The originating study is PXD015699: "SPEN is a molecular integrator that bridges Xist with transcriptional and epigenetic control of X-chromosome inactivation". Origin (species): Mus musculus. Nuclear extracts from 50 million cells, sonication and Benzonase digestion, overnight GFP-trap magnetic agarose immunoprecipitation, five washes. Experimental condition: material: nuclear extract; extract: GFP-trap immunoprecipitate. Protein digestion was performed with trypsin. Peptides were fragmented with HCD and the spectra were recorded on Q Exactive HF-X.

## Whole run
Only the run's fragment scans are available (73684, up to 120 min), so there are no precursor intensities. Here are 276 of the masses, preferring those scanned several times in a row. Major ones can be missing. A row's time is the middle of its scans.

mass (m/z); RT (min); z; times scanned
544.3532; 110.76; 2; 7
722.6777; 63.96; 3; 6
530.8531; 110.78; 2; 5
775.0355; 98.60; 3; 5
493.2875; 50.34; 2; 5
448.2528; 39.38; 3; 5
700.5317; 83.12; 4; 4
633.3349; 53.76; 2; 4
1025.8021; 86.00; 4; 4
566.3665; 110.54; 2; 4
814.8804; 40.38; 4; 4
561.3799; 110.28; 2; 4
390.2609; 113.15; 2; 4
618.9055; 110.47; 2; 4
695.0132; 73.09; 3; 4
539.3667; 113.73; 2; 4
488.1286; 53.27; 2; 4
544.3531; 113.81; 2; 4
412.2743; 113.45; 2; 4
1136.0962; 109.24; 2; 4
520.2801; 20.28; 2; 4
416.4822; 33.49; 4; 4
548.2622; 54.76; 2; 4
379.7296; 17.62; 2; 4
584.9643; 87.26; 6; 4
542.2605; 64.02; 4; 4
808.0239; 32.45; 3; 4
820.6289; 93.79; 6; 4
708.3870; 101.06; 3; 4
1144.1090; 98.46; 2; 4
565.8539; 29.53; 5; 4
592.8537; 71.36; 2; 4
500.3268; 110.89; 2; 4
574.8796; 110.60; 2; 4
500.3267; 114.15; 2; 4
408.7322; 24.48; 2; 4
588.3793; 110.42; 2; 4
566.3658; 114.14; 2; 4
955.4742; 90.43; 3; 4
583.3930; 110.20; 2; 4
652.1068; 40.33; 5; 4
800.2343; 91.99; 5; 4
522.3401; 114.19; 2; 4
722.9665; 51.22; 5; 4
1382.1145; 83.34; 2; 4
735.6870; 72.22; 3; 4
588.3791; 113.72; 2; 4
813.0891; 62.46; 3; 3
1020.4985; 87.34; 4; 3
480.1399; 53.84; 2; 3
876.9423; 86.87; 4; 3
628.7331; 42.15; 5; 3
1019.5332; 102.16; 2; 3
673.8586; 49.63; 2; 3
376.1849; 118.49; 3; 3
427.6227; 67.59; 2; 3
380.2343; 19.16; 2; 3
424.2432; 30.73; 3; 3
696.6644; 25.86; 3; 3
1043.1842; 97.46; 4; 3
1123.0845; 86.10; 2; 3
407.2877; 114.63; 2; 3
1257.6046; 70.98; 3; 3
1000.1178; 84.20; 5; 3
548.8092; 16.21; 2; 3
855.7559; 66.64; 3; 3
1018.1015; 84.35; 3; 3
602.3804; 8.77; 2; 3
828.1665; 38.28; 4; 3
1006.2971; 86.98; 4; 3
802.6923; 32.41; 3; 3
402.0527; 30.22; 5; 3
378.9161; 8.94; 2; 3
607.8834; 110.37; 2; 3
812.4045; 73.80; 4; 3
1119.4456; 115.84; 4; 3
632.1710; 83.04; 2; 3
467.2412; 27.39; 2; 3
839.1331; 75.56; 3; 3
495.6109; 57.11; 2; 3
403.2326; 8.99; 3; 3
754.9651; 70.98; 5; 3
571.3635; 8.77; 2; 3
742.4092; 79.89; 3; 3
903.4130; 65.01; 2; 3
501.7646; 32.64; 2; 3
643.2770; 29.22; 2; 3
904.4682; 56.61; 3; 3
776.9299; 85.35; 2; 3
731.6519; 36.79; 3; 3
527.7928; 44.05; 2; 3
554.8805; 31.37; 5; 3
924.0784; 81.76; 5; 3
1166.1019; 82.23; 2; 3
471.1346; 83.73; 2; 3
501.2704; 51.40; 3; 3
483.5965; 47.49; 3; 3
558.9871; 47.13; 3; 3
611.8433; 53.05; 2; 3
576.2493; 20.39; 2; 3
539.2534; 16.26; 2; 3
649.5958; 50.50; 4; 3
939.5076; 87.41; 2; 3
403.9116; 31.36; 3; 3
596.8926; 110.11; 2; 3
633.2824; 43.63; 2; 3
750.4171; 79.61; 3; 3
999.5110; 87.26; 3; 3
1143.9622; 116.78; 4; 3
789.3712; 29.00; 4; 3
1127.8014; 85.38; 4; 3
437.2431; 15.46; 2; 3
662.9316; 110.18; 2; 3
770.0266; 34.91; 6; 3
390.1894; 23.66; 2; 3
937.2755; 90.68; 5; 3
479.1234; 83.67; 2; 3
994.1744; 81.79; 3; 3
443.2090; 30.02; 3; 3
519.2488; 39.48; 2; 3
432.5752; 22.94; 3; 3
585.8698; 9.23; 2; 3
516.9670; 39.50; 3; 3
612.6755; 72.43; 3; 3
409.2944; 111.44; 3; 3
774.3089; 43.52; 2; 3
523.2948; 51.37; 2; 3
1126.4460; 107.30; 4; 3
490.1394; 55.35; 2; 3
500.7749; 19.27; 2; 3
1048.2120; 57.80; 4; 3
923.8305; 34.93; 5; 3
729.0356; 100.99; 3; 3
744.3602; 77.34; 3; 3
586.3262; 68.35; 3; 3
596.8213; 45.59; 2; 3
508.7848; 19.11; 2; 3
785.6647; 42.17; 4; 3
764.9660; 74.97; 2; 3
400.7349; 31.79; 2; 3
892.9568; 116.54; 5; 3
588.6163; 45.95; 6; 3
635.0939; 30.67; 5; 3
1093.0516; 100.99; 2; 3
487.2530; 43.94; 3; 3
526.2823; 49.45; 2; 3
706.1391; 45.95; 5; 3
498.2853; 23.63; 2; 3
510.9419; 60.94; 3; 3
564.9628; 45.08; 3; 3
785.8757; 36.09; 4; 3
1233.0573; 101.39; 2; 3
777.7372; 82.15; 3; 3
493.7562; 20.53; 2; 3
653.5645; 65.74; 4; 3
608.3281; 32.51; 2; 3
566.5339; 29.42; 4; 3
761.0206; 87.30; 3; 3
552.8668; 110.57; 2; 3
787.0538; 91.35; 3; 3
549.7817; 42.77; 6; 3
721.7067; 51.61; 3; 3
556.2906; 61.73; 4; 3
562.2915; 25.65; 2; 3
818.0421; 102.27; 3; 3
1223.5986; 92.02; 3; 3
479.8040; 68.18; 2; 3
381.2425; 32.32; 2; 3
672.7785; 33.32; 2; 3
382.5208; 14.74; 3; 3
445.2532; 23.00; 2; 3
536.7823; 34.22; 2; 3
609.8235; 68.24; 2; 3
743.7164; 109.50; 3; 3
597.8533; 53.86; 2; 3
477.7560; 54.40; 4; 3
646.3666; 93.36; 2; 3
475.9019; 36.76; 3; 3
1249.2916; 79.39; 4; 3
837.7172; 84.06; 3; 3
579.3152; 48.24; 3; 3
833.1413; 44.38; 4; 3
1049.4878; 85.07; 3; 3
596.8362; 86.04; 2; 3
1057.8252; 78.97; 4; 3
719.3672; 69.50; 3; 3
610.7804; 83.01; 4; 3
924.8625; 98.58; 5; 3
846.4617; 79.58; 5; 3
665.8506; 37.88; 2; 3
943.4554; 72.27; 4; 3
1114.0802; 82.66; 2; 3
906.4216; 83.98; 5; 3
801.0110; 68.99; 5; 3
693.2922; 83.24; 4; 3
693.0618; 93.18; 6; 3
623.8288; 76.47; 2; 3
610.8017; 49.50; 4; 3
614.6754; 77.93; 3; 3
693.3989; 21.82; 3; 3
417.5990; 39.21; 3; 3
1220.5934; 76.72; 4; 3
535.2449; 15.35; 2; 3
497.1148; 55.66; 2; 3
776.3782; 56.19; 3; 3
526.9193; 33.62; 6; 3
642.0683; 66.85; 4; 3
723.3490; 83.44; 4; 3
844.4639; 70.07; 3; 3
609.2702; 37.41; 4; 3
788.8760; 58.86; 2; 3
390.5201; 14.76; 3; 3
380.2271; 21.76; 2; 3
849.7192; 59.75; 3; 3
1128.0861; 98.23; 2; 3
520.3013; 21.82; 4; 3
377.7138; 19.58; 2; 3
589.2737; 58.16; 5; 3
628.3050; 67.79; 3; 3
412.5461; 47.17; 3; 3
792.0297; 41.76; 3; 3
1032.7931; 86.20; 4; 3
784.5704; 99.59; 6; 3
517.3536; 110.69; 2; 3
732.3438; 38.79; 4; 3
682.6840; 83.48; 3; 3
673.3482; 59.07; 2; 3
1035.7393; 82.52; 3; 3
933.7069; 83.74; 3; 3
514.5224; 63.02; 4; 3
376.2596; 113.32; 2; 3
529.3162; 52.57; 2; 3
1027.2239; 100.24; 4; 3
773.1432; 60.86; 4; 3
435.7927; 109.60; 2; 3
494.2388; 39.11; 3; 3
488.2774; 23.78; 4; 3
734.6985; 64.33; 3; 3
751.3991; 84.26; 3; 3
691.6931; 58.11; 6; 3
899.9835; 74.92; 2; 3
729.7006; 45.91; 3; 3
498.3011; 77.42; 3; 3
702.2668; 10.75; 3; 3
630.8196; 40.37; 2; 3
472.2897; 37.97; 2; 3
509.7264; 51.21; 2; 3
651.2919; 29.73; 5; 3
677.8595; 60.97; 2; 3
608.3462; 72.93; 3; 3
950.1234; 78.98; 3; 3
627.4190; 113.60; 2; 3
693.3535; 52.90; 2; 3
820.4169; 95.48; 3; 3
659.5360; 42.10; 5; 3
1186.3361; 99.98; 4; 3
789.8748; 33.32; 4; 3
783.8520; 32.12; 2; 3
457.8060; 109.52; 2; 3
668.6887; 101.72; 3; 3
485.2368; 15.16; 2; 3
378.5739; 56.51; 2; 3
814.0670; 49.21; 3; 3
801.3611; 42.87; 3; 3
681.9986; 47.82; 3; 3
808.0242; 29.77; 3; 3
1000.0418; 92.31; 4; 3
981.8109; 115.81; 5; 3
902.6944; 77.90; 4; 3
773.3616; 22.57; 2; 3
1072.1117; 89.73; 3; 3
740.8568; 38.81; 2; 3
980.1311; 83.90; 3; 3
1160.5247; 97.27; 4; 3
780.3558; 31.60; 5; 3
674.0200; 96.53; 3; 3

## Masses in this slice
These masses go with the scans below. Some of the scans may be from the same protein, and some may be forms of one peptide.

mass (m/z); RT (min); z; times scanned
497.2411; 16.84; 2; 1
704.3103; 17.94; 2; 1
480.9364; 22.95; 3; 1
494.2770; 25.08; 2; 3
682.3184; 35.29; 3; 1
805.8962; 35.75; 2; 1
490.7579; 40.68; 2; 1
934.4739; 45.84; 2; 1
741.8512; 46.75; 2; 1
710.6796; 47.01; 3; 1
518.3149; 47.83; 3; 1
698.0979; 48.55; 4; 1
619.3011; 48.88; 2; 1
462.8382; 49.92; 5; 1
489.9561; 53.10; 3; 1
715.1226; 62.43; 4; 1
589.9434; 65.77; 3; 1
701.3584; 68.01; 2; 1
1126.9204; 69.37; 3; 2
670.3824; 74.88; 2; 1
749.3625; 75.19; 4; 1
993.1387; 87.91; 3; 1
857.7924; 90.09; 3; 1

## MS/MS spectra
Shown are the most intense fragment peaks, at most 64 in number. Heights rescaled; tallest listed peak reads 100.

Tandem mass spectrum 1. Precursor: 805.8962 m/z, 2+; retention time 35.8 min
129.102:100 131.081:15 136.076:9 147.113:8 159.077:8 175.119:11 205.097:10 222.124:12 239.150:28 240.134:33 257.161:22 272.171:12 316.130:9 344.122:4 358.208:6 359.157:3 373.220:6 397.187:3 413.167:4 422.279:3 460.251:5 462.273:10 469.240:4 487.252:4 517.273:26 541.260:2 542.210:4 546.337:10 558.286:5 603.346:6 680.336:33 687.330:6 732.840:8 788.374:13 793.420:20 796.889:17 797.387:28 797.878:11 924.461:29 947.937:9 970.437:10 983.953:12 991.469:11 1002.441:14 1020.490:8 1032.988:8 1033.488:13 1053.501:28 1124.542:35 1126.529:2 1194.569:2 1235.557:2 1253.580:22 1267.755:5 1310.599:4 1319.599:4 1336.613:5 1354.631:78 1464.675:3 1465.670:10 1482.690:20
Peak labels: 175.12 is y1 +R, 272.17 is y2 +P, 373.22 is y3 +T, 460.25 is y4 +S, 517.27 is y5 +G, 680.34 is y6 +Y, 793.42 is y7 +L, 924.46 is y8 +M, 1053.50 is y9 +E, 1124.54 is y10 +A, 1253.58 is y11 +E, 1354.63 is y12 +T, 1482.69 is y13 +Q, 257.16 is b2 +KQ, 358.21 is b3 +T, 487.25 is b4 +E, 558.29 is b5 +A, 687.33 is b6 +E, 1336.61 is y12-H2O, 1464.68 is y13-H2O, 1465.67 is y13-NH3, 732.84 is y13-H2O 2+, 239.15 is b2-H2O, 240.13 is b2-NH3, 469.24 is b4-H2O, 541.26 is b5-NH3, 796.89 is prec-H2O 2+, 797.39 is prec-NH3 2+, 359.16 is internal QTE, 136.08 is imm Y
Top hit: KQTEAEMLYGSTPR
Conf.: 99%
From: Protein regulator of cytokinesis 1 (Prc1, Q99K43)

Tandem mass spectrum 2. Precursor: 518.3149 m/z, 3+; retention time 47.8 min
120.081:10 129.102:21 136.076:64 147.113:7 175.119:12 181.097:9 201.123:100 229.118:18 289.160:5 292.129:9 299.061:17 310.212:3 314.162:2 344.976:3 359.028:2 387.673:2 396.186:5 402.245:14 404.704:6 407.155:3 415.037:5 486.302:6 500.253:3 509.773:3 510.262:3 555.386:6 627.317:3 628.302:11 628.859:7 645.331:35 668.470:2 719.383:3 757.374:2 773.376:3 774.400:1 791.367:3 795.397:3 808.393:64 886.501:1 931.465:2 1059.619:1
Peak labels: 147.11 is y1 +K, 555.39 is y5, 668.47 is y6 +L, 757.37 is b7, 129.10 is y1-H2O
Top hit: ADEKELAKLPVIVK
Conf.: 90%
From: Remodeling and spacing factor 1 (Rsf1, E9PWW9)

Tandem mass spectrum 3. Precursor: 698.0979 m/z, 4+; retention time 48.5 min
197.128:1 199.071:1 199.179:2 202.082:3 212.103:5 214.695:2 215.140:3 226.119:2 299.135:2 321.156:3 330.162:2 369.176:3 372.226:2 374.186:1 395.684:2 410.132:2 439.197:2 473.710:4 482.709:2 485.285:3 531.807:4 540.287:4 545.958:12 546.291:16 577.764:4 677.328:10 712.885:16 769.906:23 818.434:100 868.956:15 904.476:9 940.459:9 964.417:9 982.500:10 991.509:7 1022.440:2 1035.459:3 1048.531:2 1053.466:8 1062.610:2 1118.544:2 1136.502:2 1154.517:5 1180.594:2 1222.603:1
Peak labels: 712.89 is y13 2+, 769.91 is y14 2+ +N, 818.43 is y15 2+ +P, 545.96 is y15 3+, 868.96 is y16 2+ +T, 904.48 is y17 2+ +A, 991.51 is y19 2+ +SS, 374.19 is b3 +KMN, 677.33 is b6 +TTT, 1053.47 is b10, 1154.52 is b11 +T, 577.76 is b11 2+, 321.16 is y2-NH3, 982.50 is y19-H2O 2+, 330.16 is b6-H2O 2+, 395.68 is b7-H2O 2+, 439.20 is b8-H2O 2+, 964.42 is b9-H2O, 1035.46 is b10-H2O, 1136.50 is b11-H2O, 197.13 is internal PV, 202.08 is internal NS, 212.10 is internal PN, 299.14 is internal PNS, 546.29 is y15 3+ 13C
Top hit: KMNTTTMSSATPNSSIRPVFGGSVYR
Conf.: 90%
From: Protein regulator of cytokinesis 1 (Prc1, Q99K43)

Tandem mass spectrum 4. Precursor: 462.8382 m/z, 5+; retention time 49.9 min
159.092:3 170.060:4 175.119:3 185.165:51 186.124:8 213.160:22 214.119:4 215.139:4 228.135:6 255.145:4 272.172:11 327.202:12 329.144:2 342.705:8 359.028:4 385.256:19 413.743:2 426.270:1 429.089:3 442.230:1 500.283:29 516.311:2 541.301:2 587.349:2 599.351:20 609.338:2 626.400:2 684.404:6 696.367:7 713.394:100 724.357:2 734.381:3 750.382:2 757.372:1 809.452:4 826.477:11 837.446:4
Peak labels: 175.12 is y1 +R, 272.17 is y2 +P, 385.26 is y3 +L, 186.12 is b2 +KG, 255.15 is y2-NH3, 228.14 is y4-NH3 2+
Top hit: KGPLEGHTESDHHKFHSLPR isolated at M+1
Conf.: 85%
From: Protein Jumonji (Jarid2, Q62315)

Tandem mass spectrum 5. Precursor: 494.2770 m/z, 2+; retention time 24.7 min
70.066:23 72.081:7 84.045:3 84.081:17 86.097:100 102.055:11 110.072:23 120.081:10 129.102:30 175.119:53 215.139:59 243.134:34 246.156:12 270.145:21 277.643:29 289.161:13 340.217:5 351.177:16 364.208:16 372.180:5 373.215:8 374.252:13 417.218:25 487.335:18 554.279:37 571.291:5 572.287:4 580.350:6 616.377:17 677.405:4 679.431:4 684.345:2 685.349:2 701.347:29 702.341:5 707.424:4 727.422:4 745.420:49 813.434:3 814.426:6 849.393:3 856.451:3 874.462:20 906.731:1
Peak labels: 175.12 is y1 +R, 246.16 is y2 +A, 374.25 is y3 +K, 487.34 is y4 +L, 616.38 is y5 +E, 745.42 is y6 +E, 373.22 is y6 2+, 874.46 is y7 +E, 243.13 is b2 +LE, 372.18 is b3 +E, 813.43 is b7, 364.21 is y6-H2O 2+, 856.45 is y7-H2O, 215.14 is a2, 84.05 is imm E-H2O, 84.08 is imm K-NH3, 86.10 is imm L/I, 102.06 is imm E
Top hit: LEEELKAR
Conf.: 99%
From: Protein regulator of cytokinesis 1 (Prc1, Q99K43)
Another precursor seems to contribute: SSLFHQGGR, 2+, precursor 494.75. Ions: 289.16 is y3, 417.22 is y4, 554.28 is y5, 701.35 is y6, 814.43 is y7

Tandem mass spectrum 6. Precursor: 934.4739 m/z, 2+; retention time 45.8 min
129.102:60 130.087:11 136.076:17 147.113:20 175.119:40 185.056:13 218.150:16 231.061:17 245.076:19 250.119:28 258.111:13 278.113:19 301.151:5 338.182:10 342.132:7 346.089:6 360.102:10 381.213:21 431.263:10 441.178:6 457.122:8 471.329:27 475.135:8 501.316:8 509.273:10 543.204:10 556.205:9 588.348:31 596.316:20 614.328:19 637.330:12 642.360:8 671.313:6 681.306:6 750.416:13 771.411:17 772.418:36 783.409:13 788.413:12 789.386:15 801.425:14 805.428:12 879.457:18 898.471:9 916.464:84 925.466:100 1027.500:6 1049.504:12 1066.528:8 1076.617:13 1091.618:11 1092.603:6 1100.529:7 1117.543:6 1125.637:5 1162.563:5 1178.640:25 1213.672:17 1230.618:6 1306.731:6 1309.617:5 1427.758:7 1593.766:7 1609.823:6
Peak labels: 147.11 is y1 +K, 431.26 is y4 +GVQ, 1076.62 is y9, 1213.67 is y10 +H, 1427.76 is y12 +DV, 278.11 is b2 +NY, 441.18 is b3 +Y, 556.21 is b4 +D, 1162.56 is b9, 1309.62 is b10 +F, 1593.77 is b13 +QGV, 129.10 is y1-H2O, 130.09 is y1-NH3, 250.12 is a2, 925.47 is prec-H2O 2+, 136.08 is imm Y
Top hit: NYYDVHKELFQGVQK
Conf.: 98%
From: Protein regulator of cytokinesis 1 (Prc1, Q99K43)
Another precursor seems to contribute: QETSDKSVIELQQYAK, 2+, precursor 933.98. Ions: 218.15 is y2, 258.11 is b2, 381.21 is y3, 509.27 is y4, 637.33 is y5, 750.42 is y6, 879.46 is y7, 1091.62 is y9, 1117.54 is b10, 1178.64 is y10, 1230.62 is b11, 1306.73 is y11

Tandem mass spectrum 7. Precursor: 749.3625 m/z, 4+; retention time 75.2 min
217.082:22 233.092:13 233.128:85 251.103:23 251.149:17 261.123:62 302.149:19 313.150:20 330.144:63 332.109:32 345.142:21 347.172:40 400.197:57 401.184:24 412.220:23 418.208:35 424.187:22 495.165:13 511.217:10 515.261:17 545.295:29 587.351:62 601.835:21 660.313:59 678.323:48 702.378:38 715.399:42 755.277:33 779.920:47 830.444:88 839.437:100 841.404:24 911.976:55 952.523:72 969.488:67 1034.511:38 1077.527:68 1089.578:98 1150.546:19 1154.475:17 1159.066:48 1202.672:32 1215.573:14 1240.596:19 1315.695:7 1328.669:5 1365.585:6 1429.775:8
Peak labels: 587.35 is y5, 702.38 is y6 +D, 839.44 is y7 +H, 952.52 is y8 +L, 1089.58 is y9 +H, 545.30 is y9 2+, 1202.67 is y10 +L, 601.84 is y10 2+, 715.40 is y12 2+ +NL, 779.92 is y13 2+ +E, 830.44 is y14 2+ +T, 911.98 is y15 2+ +Y, 969.49 is y16 2+ +D, 1077.53 is y18 2+ +SE, 1159.07 is y19 2+ +Y, 1240.60 is y20 2+ +Y, 347.17 is b3 +QAF, 418.21 is b4 +A, 515.26 is b5 +P, 678.32 is b6 +Y, 1150.55 is y19-NH3 2+, 330.14 is b3-NH3, 400.20 is b4-H2O, 401.18 is b4-NH3, 660.31 is b6-H2O, 1154.48 is b10-H2O, 217.08 is internal SE, 233.09 is internal YS-H2O, 233.13 is internal PY-CO, 251.10 is internal YS, 251.15 is internal LH, 261.12 is internal PY, 332.11 is internal SED, 345.14 is internal TEN, 424.19 is internal PYY, 511.22 is internal PYYS
Top hit: QAFAPYYSEDYTENLLHLHDAEIVR
Conf.: 99%
From: Protein regulator of cytokinesis 1 (Prc1, Q99K43)

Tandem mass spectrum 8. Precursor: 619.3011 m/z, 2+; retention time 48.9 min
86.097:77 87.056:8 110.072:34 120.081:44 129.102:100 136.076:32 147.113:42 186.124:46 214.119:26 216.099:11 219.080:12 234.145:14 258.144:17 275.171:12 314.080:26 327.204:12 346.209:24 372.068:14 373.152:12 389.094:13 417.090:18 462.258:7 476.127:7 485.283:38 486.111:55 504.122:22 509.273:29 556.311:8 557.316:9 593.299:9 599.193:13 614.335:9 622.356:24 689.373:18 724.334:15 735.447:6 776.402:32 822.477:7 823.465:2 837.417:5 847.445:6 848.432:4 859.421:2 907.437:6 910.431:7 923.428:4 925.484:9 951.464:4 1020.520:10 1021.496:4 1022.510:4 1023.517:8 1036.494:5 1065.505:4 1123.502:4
Peak labels: 147.11 is y1 +K, 234.15 is y2 +S, 462.26 is y4 +LD, 593.30 is y5 +M, 724.33 is y6 +M, 837.42 is y7 +L, 951.46 is y8 +N, 1065.51 is y9 +N, 129.10 is y1-H2O, 86.10 is imm L/I, 87.06 is imm N
Top hit: ATNNLMMLDSK
Conf.: 99%
From: Homeobox protein SIX4 (Six4, Q61321)

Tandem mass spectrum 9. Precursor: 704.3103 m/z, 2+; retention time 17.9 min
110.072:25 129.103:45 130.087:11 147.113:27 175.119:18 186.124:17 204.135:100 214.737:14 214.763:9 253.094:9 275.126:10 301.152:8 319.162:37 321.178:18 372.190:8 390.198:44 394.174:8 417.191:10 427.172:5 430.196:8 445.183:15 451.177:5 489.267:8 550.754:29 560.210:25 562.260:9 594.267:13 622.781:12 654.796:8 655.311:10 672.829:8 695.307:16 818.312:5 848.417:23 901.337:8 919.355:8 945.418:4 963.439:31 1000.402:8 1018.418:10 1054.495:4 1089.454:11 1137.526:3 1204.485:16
Peak labels: 147.11 is y1 +K, 204.14 is y2 +G, 319.16 is y3 +D, 390.20 is y4 +A, 489.27 is y5 +V, 848.42 is y9, 963.44 is y10 +D, 550.75 is y11 2+ +H, 594.27 is y12 2+ +S, 622.78 is y13 2+ +G, 445.18 is b4, 560.21 is b5 +D, 818.31 is b8 +GNS, 919.36 is b9 +T, 1018.42 is b10 +V, 1089.45 is b11 +A, 1204.49 is b12 +D, 129.10 is y1-H2O, 130.09 is y1-NH3, 186.12 is y2-H2O, 301.15 is y3-H2O, 372.19 is y4-H2O, 945.42 is y10-H2O, 427.17 is b4-H2O, 901.34 is b9-H2O, 451.18 is b9-H2O 2+, 1000.40 is b10-H2O, 417.19 is a4, 695.31 is prec-H2O 2+, 253.09 is internal HD, 110.07 is imm H
Top hit: YGSHDGNSTVADGK
Conf.: 99%
From: Protein Jumonji (Jarid2, Q62315)

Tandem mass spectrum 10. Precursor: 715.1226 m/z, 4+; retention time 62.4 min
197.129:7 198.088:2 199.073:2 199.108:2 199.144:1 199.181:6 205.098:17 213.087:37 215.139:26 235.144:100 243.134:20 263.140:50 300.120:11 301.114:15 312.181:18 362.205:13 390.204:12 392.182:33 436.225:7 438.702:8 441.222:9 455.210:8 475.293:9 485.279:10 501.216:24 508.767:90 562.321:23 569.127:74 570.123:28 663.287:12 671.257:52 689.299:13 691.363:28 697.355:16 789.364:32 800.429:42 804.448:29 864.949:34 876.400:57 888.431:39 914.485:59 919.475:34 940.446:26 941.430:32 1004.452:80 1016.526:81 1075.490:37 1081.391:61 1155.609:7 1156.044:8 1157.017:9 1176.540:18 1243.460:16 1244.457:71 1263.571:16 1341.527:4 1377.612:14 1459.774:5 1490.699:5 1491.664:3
Peak labels: 362.21 is y3 +SQK, 475.29 is y4 +L, 562.32 is y5 +S, 691.36 is y6 +E, 804.45 is y7 +I, 919.48 is y8 +D, 1016.53 is y9 +P, 508.77 is y9 2+, 888.43 is b8, 300.12 is b3-H2O
Top hit: TSELEKEAPLGKGIDSSVPDIESLSQK
Conf.: 90%
From: Remodeling and spacing factor 1 (Rsf1, E9PWW9)

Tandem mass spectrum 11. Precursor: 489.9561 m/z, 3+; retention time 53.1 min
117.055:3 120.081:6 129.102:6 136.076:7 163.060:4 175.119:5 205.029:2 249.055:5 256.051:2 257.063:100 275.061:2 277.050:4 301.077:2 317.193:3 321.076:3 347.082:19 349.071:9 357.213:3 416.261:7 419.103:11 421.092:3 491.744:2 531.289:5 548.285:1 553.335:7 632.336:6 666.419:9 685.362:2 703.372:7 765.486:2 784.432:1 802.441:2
Peak labels: 175.12 is y1 +R, 317.19 is y3 +AA, 416.26 is y4 +V, 531.29 is y5 +D, 632.34 is y6 +T, 703.37 is y7 +A, 802.44 is y8 +V, 357.21 is b3 +KDI, 553.34 is b5 +PV, 666.42 is b6 +L, 765.49 is b7 +V, 685.36 is y7-H2O, 784.43 is y8-H2O
Top hit: KDIPVLVATDVAAR
Conf.: 99%
From: ATP-dependent RNA helicase DDX42 (Ddx42, Q810A7)

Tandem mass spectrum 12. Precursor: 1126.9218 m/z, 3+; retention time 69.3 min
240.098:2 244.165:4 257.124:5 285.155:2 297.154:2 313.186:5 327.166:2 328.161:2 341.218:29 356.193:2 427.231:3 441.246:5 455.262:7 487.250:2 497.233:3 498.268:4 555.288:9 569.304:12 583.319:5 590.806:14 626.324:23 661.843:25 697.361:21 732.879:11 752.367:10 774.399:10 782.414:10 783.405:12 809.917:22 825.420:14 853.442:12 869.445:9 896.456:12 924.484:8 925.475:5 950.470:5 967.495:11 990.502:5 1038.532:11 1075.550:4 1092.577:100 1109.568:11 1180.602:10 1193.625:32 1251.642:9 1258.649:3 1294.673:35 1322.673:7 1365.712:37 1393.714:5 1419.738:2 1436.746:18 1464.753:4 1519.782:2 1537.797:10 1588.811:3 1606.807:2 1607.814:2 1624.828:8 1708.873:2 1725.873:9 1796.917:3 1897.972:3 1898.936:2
Peak labels: 244.17 is y2 +PK, 1419.74 is y25 2+, 1519.78 is y27 2+ +LS, 341.22 is b3 +QVI, 825.42 is b7, 896.46 is b8 +A, 498.27 is b9 2+ +V, 1180.60 is b11 +AN, 590.81 is b11 2+, 1251.64 is b12 +A, 626.32 is b12 2+, 1607.81 is b29-H2O 2+
Top hit: QVILSHM(ox)AVANALTRFLTIFPNNMM(ox)AFAPK
Conf.: 45%
Could also be: QVILSHM(ox)AVANALTRFLTIFPNNM(ox)MAFAPK - 40%
From: Vomeronasal type-1 receptor (Vmn1r149, E9PWL6)

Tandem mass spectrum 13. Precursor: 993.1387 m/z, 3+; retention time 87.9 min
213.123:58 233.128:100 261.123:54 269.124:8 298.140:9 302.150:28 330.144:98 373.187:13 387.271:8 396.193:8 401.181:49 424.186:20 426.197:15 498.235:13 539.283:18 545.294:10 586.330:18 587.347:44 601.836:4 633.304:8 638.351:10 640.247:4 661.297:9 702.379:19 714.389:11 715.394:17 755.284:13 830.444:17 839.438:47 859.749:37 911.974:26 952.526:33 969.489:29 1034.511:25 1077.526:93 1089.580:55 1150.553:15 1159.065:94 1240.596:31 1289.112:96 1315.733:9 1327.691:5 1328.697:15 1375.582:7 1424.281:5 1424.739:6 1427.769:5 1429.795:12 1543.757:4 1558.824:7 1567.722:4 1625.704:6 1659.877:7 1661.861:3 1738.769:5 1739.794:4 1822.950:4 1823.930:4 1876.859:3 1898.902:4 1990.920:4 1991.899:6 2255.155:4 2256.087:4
Relative to scan 7, this peptide measures about 17.03 Da lighter. Recurring here: that scan's y10 2+, y12 2+, y14 2+, y15 2+, y16 2+, y18 2+, y19 2+ and y20 2+. Moved by the same mass: that scan's b3 to 330.14, b4 to 401.18, b5 to 498.24, b6 to 661.30.
Peak labels: 387.27 is y3 +IVR, 587.35 is y5 +AE, 702.38 is y6 +D, 839.44 is y7 +H, 952.53 is y8 +L, 1089.58 is y9 +H, 545.29 is y9 2+, 601.84 is y10 2+ +L, 1429.80 is y12 +NL, 715.39 is y12 2+, 1558.82 is y13 +E, 1659.88 is y14 +T, 830.44 is y14 2+, 1822.95 is y15 +Y, 911.97 is y15 2+, 969.49 is y16 2+ +D, 1077.53 is y18 2+ +SE, 1159.07 is y19 2+ +Y, 1240.60 is y20 2+ +Y, 1289.11 is y21 2+ +P, 330.14 is b3 +(pyro)-QAF, 401.18 is b4 +A, 498.24 is b5 +P, 661.30 is b6 +Y, 1150.55 is y19-NH3 2+, 302.15 is a3, 373.19 is a4, 633.30 is a6, 233.13 is internal PY-CO, 261.12 is internal PY, 424.19 is internal PYY, 755.28 is internal PYYSED
Top hit: (pyro)-QAFAPYYSEDYTENLLHLHDAEIVR
Conf.: 99%
From: Protein regulator of cytokinesis 1 (Prc1, Q99K43)

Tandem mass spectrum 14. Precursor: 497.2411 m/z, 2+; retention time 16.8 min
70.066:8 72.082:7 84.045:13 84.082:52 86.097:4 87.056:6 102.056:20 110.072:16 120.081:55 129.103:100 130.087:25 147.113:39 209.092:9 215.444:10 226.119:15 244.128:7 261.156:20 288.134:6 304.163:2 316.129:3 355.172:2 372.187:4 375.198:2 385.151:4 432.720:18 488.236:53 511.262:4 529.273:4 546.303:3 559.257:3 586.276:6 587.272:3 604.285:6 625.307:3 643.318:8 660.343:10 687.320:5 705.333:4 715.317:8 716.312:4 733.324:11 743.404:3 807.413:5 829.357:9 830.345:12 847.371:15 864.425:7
Peak labels: 147.11 is y1 +K, 261.16 is y2 +N, 546.30 is y4 +RE, 660.34 is y5 +N, 807.41 is y6 +F, 432.72 is y7 2+ +G, 604.29 is b5, 733.32 is b6 +E, 847.37 is b7 +N, 129.10 is y1-H2O, 130.09 is y1-NH3, 244.13 is y2-NH3, 372.19 is y3-H2O, 529.27 is y4-NH3, 643.32 is y5-NH3, 316.13 is b3-H2O, 586.28 is b5-H2O, 715.32 is b6-H2O, 829.36 is b7-H2O, 830.35 is b7-NH3, 102.06 is a1, 705.33 is a6, 488.24 is prec-H2O 2+, 84.05 is imm E-H2O, 84.08 is imm K-NH3, 87.06 is imm N, 120.08 is imm F
Top hit: EGFNRENK
Conf.: 99%
From: ATP-dependent RNA helicase DDX42 (Ddx42, Q810A7)

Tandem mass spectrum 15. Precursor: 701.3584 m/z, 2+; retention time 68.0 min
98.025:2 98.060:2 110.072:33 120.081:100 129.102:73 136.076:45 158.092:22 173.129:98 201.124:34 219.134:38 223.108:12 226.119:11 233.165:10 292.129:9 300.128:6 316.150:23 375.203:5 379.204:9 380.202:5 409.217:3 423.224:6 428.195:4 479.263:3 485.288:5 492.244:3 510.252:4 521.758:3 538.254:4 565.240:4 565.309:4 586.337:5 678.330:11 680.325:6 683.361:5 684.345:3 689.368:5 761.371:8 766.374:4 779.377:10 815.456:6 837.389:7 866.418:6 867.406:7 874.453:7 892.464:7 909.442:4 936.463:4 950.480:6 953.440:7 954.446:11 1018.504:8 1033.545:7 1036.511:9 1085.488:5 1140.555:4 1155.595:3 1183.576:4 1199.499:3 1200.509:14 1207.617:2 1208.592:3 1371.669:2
Peak labels: 219.13 is y2 +SL, 423.22 is y4 +GF, 510.25 is y5 +S, 300.13 is b3 +NNA, 428.20 is b4 +Q, 565.24 is b5 +H, 678.33 is b6 +L, 779.38 is b7 +T, 892.46 is b8 +I, 1036.51 is b10 +SG, 1183.58 is b11 +F, 201.12 is y2-H2O, 492.24 is y5-H2O, 1155.60 is y11-H2O, 761.37 is b7-H2O, 874.45 is b8-H2O, 1018.50 is b10-H2O, 292.13 is internal SGF, 110.07 is imm H, 120.08 is imm F
Top hit: NNAQHLTISGFSL
Conf.: 99%
From: Serine/threonine-protein kinase greatwall (Mastl, Q8C0P0)
Another precursor seems to contribute: SIDMSWDSVTMK, 2+, precursor 700.32. Ions: 316.15 is b3, 680.33 is y6, 953.44 is y8, 1199.50 is y10

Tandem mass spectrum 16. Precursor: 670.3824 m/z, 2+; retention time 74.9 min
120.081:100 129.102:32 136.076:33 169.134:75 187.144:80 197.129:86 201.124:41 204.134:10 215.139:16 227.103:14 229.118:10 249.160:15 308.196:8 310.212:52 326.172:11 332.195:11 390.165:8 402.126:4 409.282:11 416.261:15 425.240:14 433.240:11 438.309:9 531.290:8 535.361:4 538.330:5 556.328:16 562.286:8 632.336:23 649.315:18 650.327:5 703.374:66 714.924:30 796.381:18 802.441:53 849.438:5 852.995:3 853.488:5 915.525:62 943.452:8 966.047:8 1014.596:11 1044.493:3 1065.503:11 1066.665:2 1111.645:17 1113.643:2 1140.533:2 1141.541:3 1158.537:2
Against scan 11, the neutral mass is about 128.10 Da lighter. The peaks in common include scan 11's y4, y5, y6, y7 and y8. Moved by the same mass: scan 11's b3 to 229.12 (b2 here), b5 to 425.24 (b4 here).
Peak labels: 416.26 is y4, 531.29 is y5 +D, 632.34 is y6 +T, 703.37 is y7 +A, 802.44 is y8 +V, 915.53 is y9 +L, 1014.60 is y10 +V, 1111.65 is y11 +P, 556.33 is y11 2+, 229.12 is b2 +DI, 326.17 is b3 +P, 425.24 is b4 +V, 201.12 is a2, 310.21 is internal IPV, 409.28 is internal PVLV
Top hit: DIPVLVATDVAAR
Conf.: 99%
From: ATP-dependent RNA helicase DDX42 (Ddx42, Q810A7)

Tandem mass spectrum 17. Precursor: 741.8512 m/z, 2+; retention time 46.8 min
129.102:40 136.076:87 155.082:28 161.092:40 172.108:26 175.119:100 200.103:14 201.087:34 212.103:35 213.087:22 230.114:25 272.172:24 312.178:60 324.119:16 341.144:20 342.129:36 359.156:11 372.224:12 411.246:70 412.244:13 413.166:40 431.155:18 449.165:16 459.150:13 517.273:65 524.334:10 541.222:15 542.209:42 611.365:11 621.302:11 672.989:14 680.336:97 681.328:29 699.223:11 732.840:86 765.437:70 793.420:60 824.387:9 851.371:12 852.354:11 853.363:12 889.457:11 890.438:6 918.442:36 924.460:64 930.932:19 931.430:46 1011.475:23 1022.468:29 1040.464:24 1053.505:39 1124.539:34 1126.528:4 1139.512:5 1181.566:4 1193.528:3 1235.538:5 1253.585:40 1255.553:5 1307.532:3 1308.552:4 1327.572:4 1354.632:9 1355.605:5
Against scan 1, the neutral mass is about 128.09 Da lighter. Shared peaks include scan 1's y5, y6, y7, y8, y9, y10, y11 and y12. Moved by the same mass: scan 1's b3 to 230.11 (b2 here), b4 to 359.16 (b3 here).
Peak labels: 175.12 is y1 +R, 272.17 is y2 +P, 517.27 is y5 +GST, 680.34 is y6 +Y, 793.42 is y7 +L, 924.46 is y8 +M, 1053.51 is y9 +E, 1124.54 is y10 +A, 1253.59 is y11 +E, 1354.63 is y12 +T, 230.11 is b2 +QT, 359.16 is b3 +E, 212.10 is b2-H2O, 213.09 is b2-NH3, 341.14 is b3-H2O, 342.13 is b3-NH3, 413.17 is b4-NH3, 541.22 is b5-H2O, 542.21 is b5-NH3, 732.84 is prec-H2O 2+, 201.09 is internal EA, 136.08 is imm Y
Top hit: QTEAEMLYGSTPR
Conf.: 99%
From: Protein regulator of cytokinesis 1 (Prc1, Q99K43)

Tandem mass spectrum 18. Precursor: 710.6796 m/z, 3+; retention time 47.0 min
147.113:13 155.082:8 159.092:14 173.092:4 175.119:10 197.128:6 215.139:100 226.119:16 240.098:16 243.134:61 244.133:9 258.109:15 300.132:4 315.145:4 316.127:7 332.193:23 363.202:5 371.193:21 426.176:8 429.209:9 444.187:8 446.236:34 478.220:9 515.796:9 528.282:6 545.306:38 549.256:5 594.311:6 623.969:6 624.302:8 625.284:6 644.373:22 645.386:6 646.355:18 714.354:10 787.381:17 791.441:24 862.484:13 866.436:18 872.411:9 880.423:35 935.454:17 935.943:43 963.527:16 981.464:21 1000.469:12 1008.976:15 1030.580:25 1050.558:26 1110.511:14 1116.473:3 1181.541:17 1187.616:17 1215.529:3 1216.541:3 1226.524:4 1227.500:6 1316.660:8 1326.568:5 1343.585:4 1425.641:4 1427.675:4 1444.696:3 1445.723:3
Peak labels: 147.11 is y1 +K, 332.19 is y3 +GQ, 446.24 is y4 +N, 545.31 is y5 +V, 644.37 is y6 +V, 791.44 is y7 +F, 862.48 is y8 +A, 963.53 is y9 +T, 1050.56 is y10 +S, 1187.62 is y11 +H, 594.31 is y11 2+, 1316.66 is y12 +E, 787.38 is y14 2+ +EQ, 880.42 is y15 2+ +W, 1008.98 is y17 2+ +EQ, 243.13 is b2 +IE, 371.19 is b3 +Q, 429.21 is y4-NH3, 528.28 is y5-NH3, 714.35 is y13-NH3 2+, 935.45 is y16-H2O 2+, 935.94 is y16-NH3 2+, 1000.47 is y17-NH3 2+, 215.14 is a2, 155.08 is internal TA-H2O, 173.09 is internal TA, 240.10 is internal EQ-H2O, 258.11 is internal EQ, 300.13 is internal NGQ, 315.15 is internal QW, 316.13 is internal WE, 426.18 is internal EQW-H2O, 444.19 is internal EQW, 159.09 is imm W
Top hit: IEQWEQEHSTAFVVNGQK
Conf.: 99%
From: Protein regulator of cytokinesis 1 (Prc1, Q99K43)

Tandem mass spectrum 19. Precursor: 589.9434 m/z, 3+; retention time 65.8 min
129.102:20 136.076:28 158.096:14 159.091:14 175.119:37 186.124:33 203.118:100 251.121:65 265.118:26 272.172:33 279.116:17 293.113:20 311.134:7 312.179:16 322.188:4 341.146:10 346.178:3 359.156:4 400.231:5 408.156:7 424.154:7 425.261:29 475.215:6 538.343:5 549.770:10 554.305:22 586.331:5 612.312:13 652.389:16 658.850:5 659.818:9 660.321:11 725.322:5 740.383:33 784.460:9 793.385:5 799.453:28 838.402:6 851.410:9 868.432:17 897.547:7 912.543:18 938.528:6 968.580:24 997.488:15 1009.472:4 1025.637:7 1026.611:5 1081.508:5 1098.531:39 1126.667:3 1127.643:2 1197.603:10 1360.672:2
Peak labels: 175.12 is y1 +R, 312.18 is y2 +H, 425.26 is y3 +L, 554.31 is y4 +E, 740.38 is y5 +W, 997.49 is y7 +EQ, 1098.53 is y8 +T, 549.77 is y8 2+, 1197.60 is y9 +V, 1360.67 is y10 +Y, 279.12 is b2 +FM, 408.16 is b3 +E, 851.41 is y6-NH3, 1081.51 is y8-NH3, 251.12 is a2, 265.12 is internal EY-CO, 293.11 is internal EY, 341.15 is internal TEQ-H2O, 359.16 is internal TEQ, 424.15 is internal MEY, 136.08 is imm Y, 159.09 is imm W
Top hit: FMEYVTEQWELHR
Conf.: 99%
From: Protein regulator of cytokinesis 1 (Prc1, Q99K43)

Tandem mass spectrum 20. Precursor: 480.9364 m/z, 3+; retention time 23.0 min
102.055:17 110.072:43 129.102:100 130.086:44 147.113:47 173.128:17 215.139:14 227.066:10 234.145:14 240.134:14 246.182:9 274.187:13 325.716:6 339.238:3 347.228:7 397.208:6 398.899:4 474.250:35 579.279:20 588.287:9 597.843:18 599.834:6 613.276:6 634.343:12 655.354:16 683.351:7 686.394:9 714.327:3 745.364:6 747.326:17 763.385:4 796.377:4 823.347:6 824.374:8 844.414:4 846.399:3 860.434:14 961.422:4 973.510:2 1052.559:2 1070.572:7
Peak labels: 147.11 is y1 +K, 634.34 is y5, 763.39 is y6 +E, 860.43 is y7 +P, 973.51 is y8 +L, 1070.57 is y9 +P, 599.83 is y10 2+ +K, 129.10 is y1-H2O, 130.09 is y1-NH3, 745.36 is y6-H2O, 1052.56 is y9-H2O, 655.35 is y11-H2O 2+, 215.14 is a2, 339.24 is internal KPL, 714.33 is internal PETEEK, 102.06 is imm E
Top hit: LEKPLPETEEKK
Conf.: 99%
From: Remodeling and spacing factor 1 (Rsf1, E9PWW9)

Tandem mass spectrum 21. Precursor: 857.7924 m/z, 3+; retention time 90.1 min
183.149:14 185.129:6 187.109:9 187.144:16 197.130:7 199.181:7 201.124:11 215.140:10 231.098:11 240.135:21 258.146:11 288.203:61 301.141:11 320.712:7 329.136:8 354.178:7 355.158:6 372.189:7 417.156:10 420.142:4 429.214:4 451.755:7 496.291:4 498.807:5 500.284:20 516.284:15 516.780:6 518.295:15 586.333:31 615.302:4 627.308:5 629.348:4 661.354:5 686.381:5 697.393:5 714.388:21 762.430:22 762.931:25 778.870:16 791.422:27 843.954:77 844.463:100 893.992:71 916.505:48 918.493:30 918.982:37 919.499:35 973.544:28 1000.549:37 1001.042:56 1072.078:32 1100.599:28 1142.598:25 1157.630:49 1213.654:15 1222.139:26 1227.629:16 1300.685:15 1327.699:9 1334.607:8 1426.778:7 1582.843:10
Peak labels: 288.20 is y2 +LR, 518.30 is y4 +TE, 451.76 is y7 2+ +LRD, 516.28 is y8 2+ +E, 916.51 is y16 2+, 1072.08 is y19 2+ +PTL, 1100.60 is y20 2+ +G, 1157.63 is y21 2+ +N, 1222.14 is y22 2+ +E, 258.15 is b2 +KE, 372.19 is b3 +N, 429.21 is b4 +G, 627.31 is b6 +PT, 1142.60 is b21 2+, 500.28 is y4-H2O, 615.30 is y5-H2O, 1426.78 is y12-NH3, 240.14 is b2-H2O, 354.18 is b3-H2O, 355.16 is b3-NH3
Top hit: KENGPTLSTISALLDELRDTELR
Conf.: 90%
From: Protein Jumonji (Jarid2, Q62315)

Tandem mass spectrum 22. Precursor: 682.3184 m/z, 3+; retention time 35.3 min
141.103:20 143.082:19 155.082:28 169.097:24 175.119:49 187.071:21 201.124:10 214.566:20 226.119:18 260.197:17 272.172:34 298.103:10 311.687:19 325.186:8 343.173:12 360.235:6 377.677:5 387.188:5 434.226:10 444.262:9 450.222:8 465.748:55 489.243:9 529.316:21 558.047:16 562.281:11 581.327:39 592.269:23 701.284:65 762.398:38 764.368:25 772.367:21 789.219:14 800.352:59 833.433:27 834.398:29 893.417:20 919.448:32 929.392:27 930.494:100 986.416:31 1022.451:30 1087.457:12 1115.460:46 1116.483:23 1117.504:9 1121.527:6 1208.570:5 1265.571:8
Peak labels: 434.23 is y4, 562.28 is y5 +Q, 762.40 is y7 +SL, 833.43 is y8 +A, 930.49 is y9 +P, 465.75 is y9 2+, 343.17 is b3 +RAD, 701.28 is b7, 800.35 is b8 +V, 929.39 is b9 +E, 986.42 is b10 +G, 1115.46 is b11 +E, 1087.46 is a11, 141.10 is internal PA-CO, 169.10 is internal PA, 187.07 is internal AD, 201.12 is internal SL
Top hit: RADGEDGVEGEPASLQTADK
Conf.: 99%
From: Remodeling and spacing factor 1 (Rsf1, E9PWW9)

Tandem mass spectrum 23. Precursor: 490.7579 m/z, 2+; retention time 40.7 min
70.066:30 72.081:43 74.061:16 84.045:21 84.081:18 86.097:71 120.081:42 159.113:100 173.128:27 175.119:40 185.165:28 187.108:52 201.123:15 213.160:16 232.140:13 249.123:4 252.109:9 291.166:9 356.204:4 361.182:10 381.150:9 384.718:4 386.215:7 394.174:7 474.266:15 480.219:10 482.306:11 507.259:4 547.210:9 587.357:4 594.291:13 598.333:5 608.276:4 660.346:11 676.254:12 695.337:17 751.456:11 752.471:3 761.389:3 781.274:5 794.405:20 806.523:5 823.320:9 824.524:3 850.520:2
Peak labels: 291.17 is y3 +SGK, 394.17 is y4 +C, 507.26 is y5 +L, 594.29 is y6 +S, 695.34 is y7 +T, 794.41 is y8 +V, 187.11 is b2 +SV, 159.11 is a2, 173.13 is internal VT-CO, 201.12 is internal VT, 72.08 is imm V, 74.06 is imm T, 84.08 is imm K-NH3, 86.10 is imm L/I
Top hit: SVVTSLCSGK
Conf.: 99%
From: Protein regulator of cytokinesis 1 (Prc1, Q99K43)
Another precursor seems to contribute: HNEVQTTWLEGR, 3+, precursor 490.58. Ions: 175.12 is y1, 232.14 is y2, 252.11 is b2, 361.18 is y3, 381.15 is b3, 474.27 is y4, 480.22 is b4, 608.28 is b5, 660.35 is y5, 761.39 is y6

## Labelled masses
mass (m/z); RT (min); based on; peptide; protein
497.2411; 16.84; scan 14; EGFNRENK; Ddx42
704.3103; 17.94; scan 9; YGSHDGNSTVADGK; Jarid2
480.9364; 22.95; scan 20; LEKPLPETEEKK; Rsf1
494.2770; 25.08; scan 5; LEEELKAR; Prc1
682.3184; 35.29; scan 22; RADGEDGVEGEPASLQTADK; Rsf1
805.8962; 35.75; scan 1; KQTEAEMLYGSTPR; Prc1
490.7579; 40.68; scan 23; SVVTSLCSGK; Prc1
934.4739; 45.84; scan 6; NYYDVHKELFQGVQK; Prc1
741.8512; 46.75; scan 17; QTEAEMLYGSTPR; Prc1
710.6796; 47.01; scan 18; IEQWEQEHSTAFVVNGQK; Prc1
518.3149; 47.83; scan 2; ADEKELAKLPVIVK; Rsf1
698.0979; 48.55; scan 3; KMNTTTMSSATPNSSIRPVFGGSVYR; Prc1
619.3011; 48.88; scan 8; ATNNLMMLDSK; Six4
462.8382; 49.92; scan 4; KGPLEGHTESDHHKFHSLPR isolated at M+1; Jarid2
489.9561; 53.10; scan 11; KDIPVLVATDVAAR; Ddx42
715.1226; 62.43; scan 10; TSELEKEAPLGKGIDSSVPDIESLSQK; Rsf1
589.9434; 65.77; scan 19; FMEYVTEQWELHR; Prc1
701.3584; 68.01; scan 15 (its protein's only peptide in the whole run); NNAQHLTISGFSL; Mastl (rests on one peptide)
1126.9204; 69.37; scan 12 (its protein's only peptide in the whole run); QVILSHM(ox)AVANALTRFLTIFPNNMM(ox)AFAPK (site uncertain); Vmn1r149 (rests on one peptide)
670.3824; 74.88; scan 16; DIPVLVATDVAAR; Ddx42
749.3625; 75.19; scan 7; QAFAPYYSEDYTENLLHLHDAEIVR; Prc1
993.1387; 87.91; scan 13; (pyro)-QAFAPYYSEDYTENLLHLHDAEIVR; Prc1
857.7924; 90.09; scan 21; KENGPTLSTISALLDELRDTELR; Jarid2

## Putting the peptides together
- Scans 1, 3, 5, 6, 7, 13, 17, 18, 19 and 23: 9 peptides of Protein regulator of cytokinesis 1 (Prc1, Q99K43). These scans cover residues 316-340, 343-357, 402-440, 456-469, 484-509 and 522-531 of its 603 residues.
- Scans 2, 10, 20 and 22: 4 peptides of Remodeling and spacing factor 1 (Rsf1, E9PWW9). These scans cover residues 286-311, 504-530 and 803-822 of its 1441 residues.
- Scans 4, 9 and 21: 3 peptides of Protein Jumonji (Jarid2, Q62315). These scans cover residues 732-751, 1070-1092 and 1108-1121 of its 1234 residues.
- Scans 11, 14 and 16: 3 peptides of ATP-dependent RNA helicase DDX42 (Ddx42, Q810A7). These scans cover residues 547-560 and 883-890 of its 929 residues.